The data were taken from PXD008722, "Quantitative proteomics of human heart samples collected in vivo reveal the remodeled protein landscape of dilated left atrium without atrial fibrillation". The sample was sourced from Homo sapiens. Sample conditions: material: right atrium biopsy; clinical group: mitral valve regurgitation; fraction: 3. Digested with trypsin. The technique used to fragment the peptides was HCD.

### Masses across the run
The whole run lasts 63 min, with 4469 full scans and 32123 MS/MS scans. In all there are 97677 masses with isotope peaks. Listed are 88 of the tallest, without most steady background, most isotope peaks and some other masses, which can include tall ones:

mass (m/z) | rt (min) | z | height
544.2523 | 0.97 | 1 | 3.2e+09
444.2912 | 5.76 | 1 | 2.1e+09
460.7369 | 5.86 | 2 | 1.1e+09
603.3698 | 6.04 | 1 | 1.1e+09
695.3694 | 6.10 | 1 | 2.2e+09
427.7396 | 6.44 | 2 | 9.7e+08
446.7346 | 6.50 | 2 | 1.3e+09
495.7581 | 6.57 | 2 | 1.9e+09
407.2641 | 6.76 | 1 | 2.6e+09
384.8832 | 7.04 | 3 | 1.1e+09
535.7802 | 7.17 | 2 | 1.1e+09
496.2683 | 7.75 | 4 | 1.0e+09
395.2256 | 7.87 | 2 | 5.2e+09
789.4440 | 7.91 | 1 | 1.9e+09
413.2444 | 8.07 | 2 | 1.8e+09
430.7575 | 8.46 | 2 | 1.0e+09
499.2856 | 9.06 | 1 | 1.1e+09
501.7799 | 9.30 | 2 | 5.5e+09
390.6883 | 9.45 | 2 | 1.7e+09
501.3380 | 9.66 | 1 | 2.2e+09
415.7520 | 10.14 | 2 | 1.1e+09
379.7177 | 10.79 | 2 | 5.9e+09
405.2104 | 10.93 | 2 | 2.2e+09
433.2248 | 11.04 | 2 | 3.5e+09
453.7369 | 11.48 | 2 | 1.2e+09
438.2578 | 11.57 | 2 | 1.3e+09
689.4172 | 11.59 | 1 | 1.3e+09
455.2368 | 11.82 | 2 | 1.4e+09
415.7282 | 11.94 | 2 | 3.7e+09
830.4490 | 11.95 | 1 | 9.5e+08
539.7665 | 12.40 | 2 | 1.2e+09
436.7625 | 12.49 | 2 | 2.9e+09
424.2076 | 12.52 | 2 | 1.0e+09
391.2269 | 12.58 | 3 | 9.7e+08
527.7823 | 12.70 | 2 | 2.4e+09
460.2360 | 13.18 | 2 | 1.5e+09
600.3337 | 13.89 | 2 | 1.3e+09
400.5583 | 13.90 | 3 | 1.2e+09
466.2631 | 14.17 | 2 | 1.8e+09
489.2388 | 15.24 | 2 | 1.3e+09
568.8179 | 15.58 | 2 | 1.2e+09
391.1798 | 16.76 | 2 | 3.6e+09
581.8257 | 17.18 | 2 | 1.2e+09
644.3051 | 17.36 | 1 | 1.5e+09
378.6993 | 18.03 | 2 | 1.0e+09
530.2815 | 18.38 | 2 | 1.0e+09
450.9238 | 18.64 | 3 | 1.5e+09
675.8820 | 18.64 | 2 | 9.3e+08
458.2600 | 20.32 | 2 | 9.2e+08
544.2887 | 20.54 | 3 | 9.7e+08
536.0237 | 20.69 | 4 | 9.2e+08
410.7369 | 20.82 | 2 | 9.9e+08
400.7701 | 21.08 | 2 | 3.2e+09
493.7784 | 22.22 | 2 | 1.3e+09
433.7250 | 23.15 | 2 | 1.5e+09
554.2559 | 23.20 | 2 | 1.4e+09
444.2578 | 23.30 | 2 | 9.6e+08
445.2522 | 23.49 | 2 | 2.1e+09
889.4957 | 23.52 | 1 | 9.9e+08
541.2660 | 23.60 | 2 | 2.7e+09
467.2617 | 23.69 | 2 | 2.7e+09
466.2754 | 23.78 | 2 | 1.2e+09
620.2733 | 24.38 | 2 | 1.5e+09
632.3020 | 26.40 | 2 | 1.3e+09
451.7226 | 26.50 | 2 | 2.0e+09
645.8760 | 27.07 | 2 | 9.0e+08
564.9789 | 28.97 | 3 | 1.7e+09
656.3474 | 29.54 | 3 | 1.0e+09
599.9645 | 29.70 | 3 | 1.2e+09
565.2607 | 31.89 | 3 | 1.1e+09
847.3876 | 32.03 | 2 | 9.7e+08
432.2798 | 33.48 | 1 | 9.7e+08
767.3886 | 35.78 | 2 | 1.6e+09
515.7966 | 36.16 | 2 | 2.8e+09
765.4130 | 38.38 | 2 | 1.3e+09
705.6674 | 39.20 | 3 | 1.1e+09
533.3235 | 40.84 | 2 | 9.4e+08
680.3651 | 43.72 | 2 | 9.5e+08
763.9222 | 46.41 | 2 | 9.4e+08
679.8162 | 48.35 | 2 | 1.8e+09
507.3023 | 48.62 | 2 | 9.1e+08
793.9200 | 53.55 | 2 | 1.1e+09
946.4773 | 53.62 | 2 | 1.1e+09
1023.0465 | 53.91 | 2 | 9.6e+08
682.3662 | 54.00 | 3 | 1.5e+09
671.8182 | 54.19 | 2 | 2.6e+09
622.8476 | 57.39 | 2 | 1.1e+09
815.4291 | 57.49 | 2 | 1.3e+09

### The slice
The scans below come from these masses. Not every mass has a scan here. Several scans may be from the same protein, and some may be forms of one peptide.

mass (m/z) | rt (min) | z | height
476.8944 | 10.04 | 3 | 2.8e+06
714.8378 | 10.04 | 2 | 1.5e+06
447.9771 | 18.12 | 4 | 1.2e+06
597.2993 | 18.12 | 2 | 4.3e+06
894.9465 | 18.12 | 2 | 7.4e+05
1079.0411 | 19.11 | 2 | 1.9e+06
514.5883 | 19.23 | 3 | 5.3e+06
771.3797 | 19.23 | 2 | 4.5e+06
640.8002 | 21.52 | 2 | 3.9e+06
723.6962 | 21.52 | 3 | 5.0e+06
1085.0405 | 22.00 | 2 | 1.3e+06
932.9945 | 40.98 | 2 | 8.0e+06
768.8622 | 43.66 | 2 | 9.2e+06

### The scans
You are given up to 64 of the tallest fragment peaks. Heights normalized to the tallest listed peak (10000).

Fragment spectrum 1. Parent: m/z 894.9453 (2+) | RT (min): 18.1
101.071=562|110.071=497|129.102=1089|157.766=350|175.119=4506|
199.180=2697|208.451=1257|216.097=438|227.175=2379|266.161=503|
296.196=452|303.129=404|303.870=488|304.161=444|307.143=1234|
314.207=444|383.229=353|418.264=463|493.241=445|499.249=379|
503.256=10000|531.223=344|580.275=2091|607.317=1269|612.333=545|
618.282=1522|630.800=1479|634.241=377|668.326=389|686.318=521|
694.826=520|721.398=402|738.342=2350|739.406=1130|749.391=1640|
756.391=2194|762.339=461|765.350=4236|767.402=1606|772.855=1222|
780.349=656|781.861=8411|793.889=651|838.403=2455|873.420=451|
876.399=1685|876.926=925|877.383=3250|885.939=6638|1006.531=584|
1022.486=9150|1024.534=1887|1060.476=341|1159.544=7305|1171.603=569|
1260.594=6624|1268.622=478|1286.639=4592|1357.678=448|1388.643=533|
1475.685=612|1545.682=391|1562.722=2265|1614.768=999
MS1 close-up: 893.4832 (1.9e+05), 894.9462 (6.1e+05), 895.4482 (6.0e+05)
Best candidate: LLSSQTHKEFDAQER
Estimated confidence: firm
Alternative assignments: none close
Fragment ions: 175.12 = y1+, 304.16 = y2+, 503.26 = y4+, 618.28 = y5+, 765.35 = y6+, 1022.49 = y8+, 1159.54 = y9+, 580.28 = y9++, 1260.59 = y10+, 630.80 = y10++, 1388.64 = y11+, 694.83 = y11++, 1475.69 = y12+, 738.34 = y12++, 1562.72 = y13+, 781.86 = y13++, 838.40 = y14++, 227.18 = b2+, 314.21 = b3+, 767.40 = b7+, 1024.53 = b9+, 1171.60 = b10+, 1286.64 = b11+, 1357.68 = b12+, 1614.77 = b14+, 686.32 = y11-NH3++, 1545.68 = y13-NH3+, 772.86 = y13-H2O++, 296.20 = b3-H2O+, 383.23 = b4-H2O+, 612.33 = b6-H2O+, 749.39 = b7-H2O+, 1006.53 = b9-H2O+, 1268.62 = b11-H2O+, 199.18 = a2+, 739.41 = a7+, 885.94 = precursor-H2O++, 216.10 = internal-SQ, 266.16 = internal-HK, 303.13 = internal-SSQ, 101.07 = imm(Q), 110.07 = imm(H)

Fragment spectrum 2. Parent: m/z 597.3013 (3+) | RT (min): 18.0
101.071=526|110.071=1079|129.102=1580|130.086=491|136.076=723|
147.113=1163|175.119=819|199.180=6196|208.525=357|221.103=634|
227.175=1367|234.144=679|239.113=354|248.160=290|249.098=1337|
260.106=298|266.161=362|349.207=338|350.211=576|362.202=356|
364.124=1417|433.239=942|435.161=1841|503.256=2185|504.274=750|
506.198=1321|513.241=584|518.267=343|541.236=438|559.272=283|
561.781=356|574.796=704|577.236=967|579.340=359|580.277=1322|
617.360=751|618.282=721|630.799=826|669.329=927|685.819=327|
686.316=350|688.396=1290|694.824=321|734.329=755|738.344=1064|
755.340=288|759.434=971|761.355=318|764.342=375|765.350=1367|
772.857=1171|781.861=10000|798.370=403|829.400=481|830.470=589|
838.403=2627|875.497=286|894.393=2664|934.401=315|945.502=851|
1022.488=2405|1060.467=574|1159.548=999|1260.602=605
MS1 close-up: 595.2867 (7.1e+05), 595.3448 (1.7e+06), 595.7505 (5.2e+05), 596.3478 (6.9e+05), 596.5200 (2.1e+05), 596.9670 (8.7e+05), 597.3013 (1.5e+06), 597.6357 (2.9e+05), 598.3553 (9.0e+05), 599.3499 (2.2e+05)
Best candidate: LLSSQTHKEFDAQER picked at isotope +1
Estimated confidence: firm
Alternative assignments: none close
Fragment ions: 175.12 = y1+, 503.26 = y4+, 618.28 = y5+, 765.35 = y6+, 894.39 = y7+, 1022.49 = y8+, 1159.55 = y9+, 580.28 = y9++, 1260.60 = y10+, 630.80 = y10++, 694.82 = y11++, 738.34 = y12++, 781.86 = y13++, 838.40 = y14++, 559.27 = y14+++, 227.18 = b2+, 685.82 = y11-H2O++, 686.32 = y11-NH3++, 772.86 = y13-H2O++, 829.40 = y14-H2O++, 199.18 = a2+, 221.10 = internal-TH-H2O, 239.11 = internal-TH, 266.16 = internal-HK, 101.07 = imm(Q), 110.07 = imm(H)

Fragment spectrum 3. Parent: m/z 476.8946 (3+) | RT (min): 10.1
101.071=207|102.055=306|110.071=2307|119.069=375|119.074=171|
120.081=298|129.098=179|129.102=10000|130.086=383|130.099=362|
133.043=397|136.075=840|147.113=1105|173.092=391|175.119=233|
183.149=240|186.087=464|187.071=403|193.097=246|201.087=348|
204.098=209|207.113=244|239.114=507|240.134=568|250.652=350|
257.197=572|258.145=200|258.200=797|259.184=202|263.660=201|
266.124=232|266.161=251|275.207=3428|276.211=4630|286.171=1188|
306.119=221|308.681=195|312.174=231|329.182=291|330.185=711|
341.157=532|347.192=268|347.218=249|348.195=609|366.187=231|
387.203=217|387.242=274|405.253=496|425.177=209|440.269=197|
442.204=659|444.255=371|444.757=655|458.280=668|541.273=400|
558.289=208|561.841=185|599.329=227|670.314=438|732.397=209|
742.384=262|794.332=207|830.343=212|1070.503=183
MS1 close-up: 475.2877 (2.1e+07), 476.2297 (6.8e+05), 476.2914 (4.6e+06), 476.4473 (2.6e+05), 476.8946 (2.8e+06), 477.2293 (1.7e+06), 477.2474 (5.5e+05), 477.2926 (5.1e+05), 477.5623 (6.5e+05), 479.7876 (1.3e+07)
Best candidate: HKVYAC(cam)EVTHQG
Estimated confidence: firm
Alternative assignments: none close
Fragment ions: 204.10 = y2+, 341.16 = y3+, 442.20 = y4+, 541.27 = y5+, 670.31 = y6+, 830.34 = y7+, 266.16 = b2+, 599.33 = b5+, 186.09 = y2-H2O+, 187.07 = y2-NH3+, 425.18 = y4-NH3+, 347.22 = b3-H2O+, 1070.50 = b9-H2O+, 101.07 = imm(Q), 102.06 = imm(E), 110.07 = imm(H), 133.04 = imm(C(cam)), 136.08 = imm(Y)

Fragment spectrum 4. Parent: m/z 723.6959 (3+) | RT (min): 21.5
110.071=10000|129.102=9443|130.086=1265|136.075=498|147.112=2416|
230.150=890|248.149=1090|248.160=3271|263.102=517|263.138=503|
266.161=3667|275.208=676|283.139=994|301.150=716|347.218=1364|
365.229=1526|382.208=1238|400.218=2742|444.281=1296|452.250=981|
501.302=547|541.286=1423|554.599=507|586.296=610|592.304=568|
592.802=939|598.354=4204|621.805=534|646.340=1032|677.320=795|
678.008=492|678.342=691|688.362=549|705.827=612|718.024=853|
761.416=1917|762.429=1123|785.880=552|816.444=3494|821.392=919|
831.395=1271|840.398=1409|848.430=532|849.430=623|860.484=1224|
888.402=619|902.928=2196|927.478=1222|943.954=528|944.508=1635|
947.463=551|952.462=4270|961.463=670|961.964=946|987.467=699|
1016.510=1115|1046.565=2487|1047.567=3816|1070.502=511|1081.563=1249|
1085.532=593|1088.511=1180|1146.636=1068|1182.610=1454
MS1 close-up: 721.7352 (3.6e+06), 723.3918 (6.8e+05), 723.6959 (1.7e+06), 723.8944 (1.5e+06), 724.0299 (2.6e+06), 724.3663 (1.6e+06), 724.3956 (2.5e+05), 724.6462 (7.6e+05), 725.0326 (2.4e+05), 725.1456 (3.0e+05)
Best candidate: HKVYAC(cam)EVTHQGLSS(fo)PVTK
Estimated confidence: tentative
Alternative assignments: HKVYAC(cam)EVTHQGLS(fo)SPVTK, tentative
These differ only in where the modification sits.
Fragment ions (best match): 147.11 = y1+, 248.16 = y2+, 444.28 = y4+, 646.34 = y6+, 816.44 = y8+, 944.51 = y9+, 1081.56 = y10+, 541.29 = y10++, 1182.61 = y11+, 785.88 = y14++, 821.39 = y15++, 902.93 = y16++, 952.46 = y17++, 1016.51 = y18++, 678.01 = y18+++, 266.16 = b2+, 365.23 = b3+, 888.40 = b7+, 987.47 = b8+, 1088.51 = b9+, 677.32 = b11++, 705.83 = b12++, 961.46 = b17++, 129.10 = y1-H2O+, 130.09 = y1-NH3+, 230.15 = y2-H2O+, 927.48 = y9-NH3+, 943.95 = y17-NH3++, 248.15 = b2-H2O+, 347.22 = b3-H2O+, 1070.50 = b9-H2O+, 718.02 = precursor-NH3+++, 263.14 = internal-VY, 110.07 = imm(H), 136.08 = imm(Y), 678.34 = y18+++ isotope, 961.96 = b17++ isotope

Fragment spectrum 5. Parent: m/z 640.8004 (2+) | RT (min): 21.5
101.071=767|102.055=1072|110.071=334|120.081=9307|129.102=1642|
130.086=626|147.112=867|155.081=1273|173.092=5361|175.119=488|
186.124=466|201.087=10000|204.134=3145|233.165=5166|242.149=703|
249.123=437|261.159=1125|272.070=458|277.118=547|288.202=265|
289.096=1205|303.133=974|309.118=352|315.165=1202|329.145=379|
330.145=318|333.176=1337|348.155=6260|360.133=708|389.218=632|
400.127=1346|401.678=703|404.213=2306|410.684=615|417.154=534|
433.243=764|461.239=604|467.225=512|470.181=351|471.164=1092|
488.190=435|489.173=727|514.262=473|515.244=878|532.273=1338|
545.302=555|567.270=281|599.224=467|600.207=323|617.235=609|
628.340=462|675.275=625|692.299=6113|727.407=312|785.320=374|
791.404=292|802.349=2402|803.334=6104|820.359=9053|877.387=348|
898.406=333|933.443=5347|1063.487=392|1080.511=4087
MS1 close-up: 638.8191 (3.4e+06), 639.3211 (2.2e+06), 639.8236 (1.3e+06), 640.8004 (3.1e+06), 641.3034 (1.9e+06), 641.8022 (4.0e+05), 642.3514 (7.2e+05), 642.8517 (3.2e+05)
Best candidate: AEFIQC(cam)QAEGK
Estimated confidence: firm
Alternative assignments: none close
Fragment ions: 147.11 = y1+, 204.13 = y2+, 333.18 = y3+, 404.21 = y4+, 532.27 = y5+, 692.30 = y6+, 820.36 = y7+, 410.68 = y7++, 933.44 = y8+, 467.23 = y8++, 1080.51 = y9+, 201.09 = b2+, 348.16 = b3+, 461.24 = b4+, 877.39 = b7+, 129.10 = y1-H2O+, 130.09 = y1-NH3+, 186.12 = y2-H2O+, 315.17 = y3-H2O+, 514.26 = y5-H2O+, 515.24 = y5-NH3+, 675.28 = y6-NH3+, 802.35 = y7-H2O+, 803.33 = y7-NH3+, 401.68 = y7-H2O++, 1063.49 = y9-NH3+, 330.15 = b3-H2O+, 173.09 = a2+, 433.24 = a4+, 233.17 = internal-FI-CO, 242.15 = internal-IQ, 249.12 = internal-EF-CO, 261.16 = internal-FI, 277.12 = internal-EF, 289.10 = internal-QC(cam), 329.15 = internal-QAE, 360.13 = internal-C(cam)QA, 389.22 = internal-FIQ, 417.15 = internal-QC(cam)Q, 488.19 = internal-QC(cam)QA, 489.17 = internal-C(cam)QAE, 101.07 = imm(Q), 102.06 = imm(E), 120.08 = imm(F)

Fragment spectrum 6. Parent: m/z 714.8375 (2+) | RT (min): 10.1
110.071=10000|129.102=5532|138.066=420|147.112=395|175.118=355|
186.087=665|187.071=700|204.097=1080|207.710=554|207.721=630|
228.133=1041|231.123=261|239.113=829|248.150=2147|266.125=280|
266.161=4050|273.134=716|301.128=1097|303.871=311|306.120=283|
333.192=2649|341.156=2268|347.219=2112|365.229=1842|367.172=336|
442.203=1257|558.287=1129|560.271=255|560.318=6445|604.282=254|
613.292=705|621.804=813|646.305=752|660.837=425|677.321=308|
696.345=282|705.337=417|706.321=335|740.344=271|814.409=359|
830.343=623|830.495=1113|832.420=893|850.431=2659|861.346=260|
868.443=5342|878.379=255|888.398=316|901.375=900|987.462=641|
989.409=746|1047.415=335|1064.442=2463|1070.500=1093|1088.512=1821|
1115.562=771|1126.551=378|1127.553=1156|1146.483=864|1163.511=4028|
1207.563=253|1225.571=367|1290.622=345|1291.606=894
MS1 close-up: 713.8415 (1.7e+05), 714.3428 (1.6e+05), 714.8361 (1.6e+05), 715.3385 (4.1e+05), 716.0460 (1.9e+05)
The same neutral mass as scan 3, in a different charge state and at about the same time. Recurring here: that scan's b2+, y2+, y3+, y4+ and y7+.
Best candidate: HKVYAC(cam)EVTHQG
Estimated confidence: firm
Alternative assignments: none close
Fragment ions: 204.10 = y2+, 341.16 = y3+, 442.20 = y4+, 830.34 = y7+, 901.38 = y8+, 1064.44 = y9+, 1163.51 = y10+, 1291.61 = y11+, 646.31 = y11++, 266.16 = b2+, 365.23 = b3+, 888.40 = b7+, 987.46 = b8+, 1088.51 = b9+, 1225.57 = b10+, 613.29 = b10++, 677.32 = b11++, 186.09 = y2-H2O+, 187.07 = y2-NH3+, 1047.42 = y9-NH3+, 1146.48 = y10-NH3+, 248.15 = b2-H2O+, 347.22 = b3-H2O+, 1070.50 = b9-H2O+, 1207.56 = b10-H2O+, 604.28 = b10-H2O++, 706.32 = precursor-NH3++, 239.11 = internal-TH, 266.13 = internal-HQ, 367.17 = internal-THQ, 110.07 = imm(H)

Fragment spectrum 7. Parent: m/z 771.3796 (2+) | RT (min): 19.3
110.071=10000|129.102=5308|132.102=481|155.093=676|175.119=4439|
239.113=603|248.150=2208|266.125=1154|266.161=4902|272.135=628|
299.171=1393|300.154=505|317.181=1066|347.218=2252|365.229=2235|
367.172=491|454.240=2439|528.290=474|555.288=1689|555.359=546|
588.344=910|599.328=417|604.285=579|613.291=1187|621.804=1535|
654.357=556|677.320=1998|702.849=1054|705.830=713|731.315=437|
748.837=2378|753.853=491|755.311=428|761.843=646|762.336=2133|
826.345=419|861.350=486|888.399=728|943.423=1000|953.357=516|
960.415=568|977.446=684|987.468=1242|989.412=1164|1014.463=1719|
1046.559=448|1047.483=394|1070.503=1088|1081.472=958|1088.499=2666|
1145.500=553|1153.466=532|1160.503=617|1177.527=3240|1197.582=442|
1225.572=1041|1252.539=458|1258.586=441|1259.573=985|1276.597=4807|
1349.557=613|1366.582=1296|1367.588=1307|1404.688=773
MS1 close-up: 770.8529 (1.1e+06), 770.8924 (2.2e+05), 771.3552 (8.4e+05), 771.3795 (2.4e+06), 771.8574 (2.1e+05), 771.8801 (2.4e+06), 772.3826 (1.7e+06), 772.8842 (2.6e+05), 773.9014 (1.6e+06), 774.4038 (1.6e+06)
Compared with scan 3, this peptide measures about 113.08 Da heavier. The peaks in common include that scan's b2+ and b5+. Moved by the same mass: that scan's y2+ to 317.18 (y3+ here), y3+ to 454.24 (y4+ here), y4+ to 555.29 (y5+ here), y5+ to 654.36 (y6+ here), y7+ to 943.42 (y8+ here).
Best candidate: HKVYAC(cam)EVTHQGL
Estimated confidence: firm
Alternative assignments: none close
Fragment ions: 132.10 = y1+, 317.18 = y3+, 454.24 = y4+, 555.29 = y5+, 654.36 = y6+, 943.42 = y8+, 1014.46 = y9+, 1177.53 = y10+, 1276.60 = y11+, 1404.69 = y12+, 702.85 = y12++, 266.16 = b2+, 365.23 = b3+, 528.29 = b4+, 599.33 = b5+, 888.40 = b7+, 987.47 = b8+, 1225.57 = b10+, 613.29 = b10++, 677.32 = b11++, 705.83 = b12++, 299.17 = y3-H2O+, 300.15 = y3-NH3+, 1160.50 = y10-NH3+, 1258.59 = y11-H2O+, 1259.57 = y11-NH3+, 248.15 = b2-H2O+, 347.22 = b3-H2O+, 1070.50 = b9-H2O+, 604.29 = b10-H2O++, 1197.58 = a10+, 239.11 = internal-TH, 266.13 = internal-HQ, 367.17 = internal-THQ, 110.07 = imm(H)

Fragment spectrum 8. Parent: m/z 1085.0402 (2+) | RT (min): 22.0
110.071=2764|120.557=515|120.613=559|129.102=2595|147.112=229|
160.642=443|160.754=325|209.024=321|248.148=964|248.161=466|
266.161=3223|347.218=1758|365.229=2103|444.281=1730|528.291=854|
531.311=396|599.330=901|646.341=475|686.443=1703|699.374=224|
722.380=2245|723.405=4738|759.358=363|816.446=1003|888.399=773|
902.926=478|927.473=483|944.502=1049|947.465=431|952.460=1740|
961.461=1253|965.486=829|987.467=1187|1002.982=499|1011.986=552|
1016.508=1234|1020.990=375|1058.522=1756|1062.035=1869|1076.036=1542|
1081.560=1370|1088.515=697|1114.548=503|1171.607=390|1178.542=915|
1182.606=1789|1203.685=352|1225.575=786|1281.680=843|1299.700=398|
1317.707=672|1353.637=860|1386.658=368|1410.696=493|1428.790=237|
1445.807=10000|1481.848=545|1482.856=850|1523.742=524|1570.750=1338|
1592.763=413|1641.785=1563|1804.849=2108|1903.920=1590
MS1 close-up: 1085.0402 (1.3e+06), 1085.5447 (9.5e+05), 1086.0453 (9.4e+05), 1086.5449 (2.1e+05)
Compared with scan 7, the neutral mass is about 627.32 Da heavier. Recurring here: scan 7's b2+, b3+, b4+, b5+, b7+, b8+ and b10+. Moved by the same mass: scan 7's y3+ to 944.50 (y9+ here), y4+ to 1081.56 (y10+ here), y5+ to 1182.61 (y11+ here), y6+ to 1281.68 (y12+ here), y8+ to 1570.75 (y14+ here).
Best candidate: HKVYAC(cam)EVTHQGLS(fo)SPVTK
Estimated confidence: fair
Alternative assignments: HKVYAC(cam)EVTHQGLSS(fo)PVTK, speculative
These differ only in where the modification sits.
Fragment ions (best match): 147.11 = y1+, 248.16 = y2+, 444.28 = y4+, 531.31 = y5+, 646.34 = y6+, 816.45 = y8+, 944.50 = y9+, 1081.56 = y10+, 1182.61 = y11+, 1281.68 = y12+, 1570.75 = y14+, 1641.79 = y15+, 1804.85 = y16+, 902.93 = y16++, 1903.92 = y17+, 952.46 = y17++, 1016.51 = y18++, 266.16 = b2+, 365.23 = b3+, 528.29 = b4+, 599.33 = b5+, 759.36 = b6+, 888.40 = b7+, 987.47 = b8+, 1088.52 = b9+, 1225.58 = b10+, 1353.64 = b11+, 1523.74 = b13+, 961.46 = b17++, 1011.99 = b18++, 129.10 = y1-H2O+, 927.47 = y9-NH3+, 248.15 = b2-H2O+, 347.22 = b3-H2O+, 1002.98 = b18-H2O++, 1076.04 = precursor-H2O++, 110.07 = imm(H)

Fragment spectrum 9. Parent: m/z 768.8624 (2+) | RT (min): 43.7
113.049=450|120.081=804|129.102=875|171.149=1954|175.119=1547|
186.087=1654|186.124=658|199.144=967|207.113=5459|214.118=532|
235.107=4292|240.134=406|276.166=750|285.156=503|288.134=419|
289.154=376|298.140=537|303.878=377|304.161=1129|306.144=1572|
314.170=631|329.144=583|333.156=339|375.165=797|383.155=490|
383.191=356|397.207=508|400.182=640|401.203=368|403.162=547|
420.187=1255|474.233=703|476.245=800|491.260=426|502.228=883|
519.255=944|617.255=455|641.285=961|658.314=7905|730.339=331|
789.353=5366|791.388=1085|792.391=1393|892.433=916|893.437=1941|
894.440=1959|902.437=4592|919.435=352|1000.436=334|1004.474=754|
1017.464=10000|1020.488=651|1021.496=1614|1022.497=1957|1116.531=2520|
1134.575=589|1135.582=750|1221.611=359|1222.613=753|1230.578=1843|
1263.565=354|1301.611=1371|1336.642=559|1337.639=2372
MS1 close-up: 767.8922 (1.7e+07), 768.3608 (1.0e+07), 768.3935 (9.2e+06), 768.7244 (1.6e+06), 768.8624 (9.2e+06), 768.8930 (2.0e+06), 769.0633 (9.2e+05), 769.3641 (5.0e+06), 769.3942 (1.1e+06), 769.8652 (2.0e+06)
Best candidate: SFANVDIMPQEER picked at isotope +1
Estimated confidence: firm
Alternative assignments: none close
Fragment ions: 175.12 = y1+, 304.16 = y2+, 658.31 = y5+, 789.35 = y6+, 902.44 = y7+, 1017.46 = y8+, 1116.53 = y9+, 1230.58 = y10+, 1301.61 = y11+, 235.11 = b2+, 306.14 = b3+, 420.19 = b4+, 519.26 = b5+, 641.29 = y5-NH3+, 1000.44 = y8-NH3+, 288.13 = b3-H2O+, 403.16 = b4-NH3+, 502.23 = b5-NH3+, 617.26 = b6-NH3+, 730.34 = b7-NH3+, 207.11 = a2+, 491.26 = a5+, 186.09 = internal-AN, 186.12 = internal-NV-CO, 214.12 = internal-NV, 285.16 = internal-ANV, 329.14 = internal-NVD, 333.16 = internal-FAN, 400.18 = internal-ANVD, 120.08 = imm(F)

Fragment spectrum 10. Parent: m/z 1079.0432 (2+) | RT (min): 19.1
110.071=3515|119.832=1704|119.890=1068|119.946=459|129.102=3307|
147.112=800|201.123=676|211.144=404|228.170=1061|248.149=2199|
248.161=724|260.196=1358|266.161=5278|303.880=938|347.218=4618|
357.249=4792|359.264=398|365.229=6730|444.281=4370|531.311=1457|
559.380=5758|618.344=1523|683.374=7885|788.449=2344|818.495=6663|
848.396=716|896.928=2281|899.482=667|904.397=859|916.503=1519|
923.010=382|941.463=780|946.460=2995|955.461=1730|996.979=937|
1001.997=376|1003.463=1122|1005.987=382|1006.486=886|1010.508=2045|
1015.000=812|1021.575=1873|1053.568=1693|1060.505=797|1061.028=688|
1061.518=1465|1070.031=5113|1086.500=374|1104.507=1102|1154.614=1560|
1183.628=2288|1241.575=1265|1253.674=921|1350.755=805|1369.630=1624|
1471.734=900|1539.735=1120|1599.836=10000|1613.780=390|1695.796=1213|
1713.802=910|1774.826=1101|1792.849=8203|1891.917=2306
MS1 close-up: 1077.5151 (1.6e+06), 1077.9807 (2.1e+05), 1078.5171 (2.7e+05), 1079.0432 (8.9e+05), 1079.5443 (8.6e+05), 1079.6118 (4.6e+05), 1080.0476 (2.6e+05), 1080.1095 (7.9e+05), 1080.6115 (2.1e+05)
Best candidate: not identified

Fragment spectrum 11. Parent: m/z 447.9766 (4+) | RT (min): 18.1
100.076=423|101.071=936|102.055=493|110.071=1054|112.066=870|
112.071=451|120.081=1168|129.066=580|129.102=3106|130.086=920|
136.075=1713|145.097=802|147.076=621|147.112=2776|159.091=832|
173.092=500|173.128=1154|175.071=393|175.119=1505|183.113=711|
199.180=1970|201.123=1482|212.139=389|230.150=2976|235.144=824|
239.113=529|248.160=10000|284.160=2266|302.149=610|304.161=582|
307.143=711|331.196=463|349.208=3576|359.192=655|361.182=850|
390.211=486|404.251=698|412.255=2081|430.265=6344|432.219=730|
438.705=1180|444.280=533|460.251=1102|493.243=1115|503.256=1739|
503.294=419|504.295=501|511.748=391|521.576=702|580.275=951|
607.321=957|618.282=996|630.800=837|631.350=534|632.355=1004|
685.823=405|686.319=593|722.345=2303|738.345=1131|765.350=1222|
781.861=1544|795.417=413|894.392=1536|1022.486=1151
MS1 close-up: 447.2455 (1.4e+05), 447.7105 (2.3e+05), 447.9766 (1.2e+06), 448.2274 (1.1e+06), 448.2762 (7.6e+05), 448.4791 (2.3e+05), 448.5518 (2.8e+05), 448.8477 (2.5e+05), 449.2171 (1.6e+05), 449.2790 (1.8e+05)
The same neutral mass as scan 1, at another charge and at about the same time. Shared peaks include scan 1's y4+, y5+, y6+, y8+, y9++, y10++, y12++ and y13++.
Best candidate: LLSSQTHKEFDAQER
Estimated confidence: firm
Alternative assignments: none close
Fragment ions: 175.12 = y1+, 304.16 = y2+, 432.22 = y3+, 503.26 = y4+, 618.28 = y5+, 765.35 = y6+, 894.39 = y7+, 1022.49 = y8+, 511.75 = y8++, 580.28 = y9++, 630.80 = y10++, 738.35 = y12++, 781.86 = y13++, 521.58 = y13+++, 685.82 = y11-H2O++, 686.32 = y11-NH3++, 199.18 = a2+, 101.07 = imm(Q), 102.06 = imm(E), 110.07 = imm(H), 120.08 = imm(F)

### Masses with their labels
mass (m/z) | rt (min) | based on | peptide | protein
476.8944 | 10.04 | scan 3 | HKVYAC(cam)EVTHQG | Immunoglobulin kappa light chain (P0DOX7) (or a close relative)
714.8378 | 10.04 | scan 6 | HKVYAC(cam)EVTHQG | Immunoglobulin kappa light chain (P0DOX7) (or a close relative)
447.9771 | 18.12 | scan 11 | LLSSQTHKEFDAQER | TTN
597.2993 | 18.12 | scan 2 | LLSSQTHKEFDAQER picked at isotope +1 | TTN
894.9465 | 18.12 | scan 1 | LLSSQTHKEFDAQER | TTN
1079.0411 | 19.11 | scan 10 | unknown | -
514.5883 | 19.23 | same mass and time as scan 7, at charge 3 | HKVYAC(cam)EVTHQGL | Immunoglobulin kappa light chain (P0DOX7) (or a close relative)
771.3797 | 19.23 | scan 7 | HKVYAC(cam)EVTHQGL | Immunoglobulin kappa light chain (P0DOX7) (or a close relative)
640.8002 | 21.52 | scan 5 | AEFIQC(cam)QAEGK | TTN
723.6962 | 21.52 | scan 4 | HKVYAC(cam)EVTHQGLSS(fo)PVTK (site uncertain) | Immunoglobulin kappa light chain (P0DOX7) (or a close relative)
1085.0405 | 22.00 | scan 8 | HKVYAC(cam)EVTHQGLS(fo)SPVTK (site uncertain) | Immunoglobulin kappa light chain (P0DOX7) (or a close relative)
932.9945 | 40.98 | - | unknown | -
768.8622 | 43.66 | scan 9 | SFANVDIMPQEER picked at isotope +1 | TTN

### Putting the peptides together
- Scans 1, 2, 5, 9 and 11: 3 peptides of Isoform 6 of Titin (TTN, Q8WZ42-6). These scans cover residues 4352-4362, 4534-4548 and 5266-5278 of its 5604 residues.
- Scans 3, 4, 6, 7 and 8: 3 peptides of Immunoglobulin kappa light chain (P0DOX7). These scans cover residues 189-207 of its 214 residues. Each could also come from a close relative.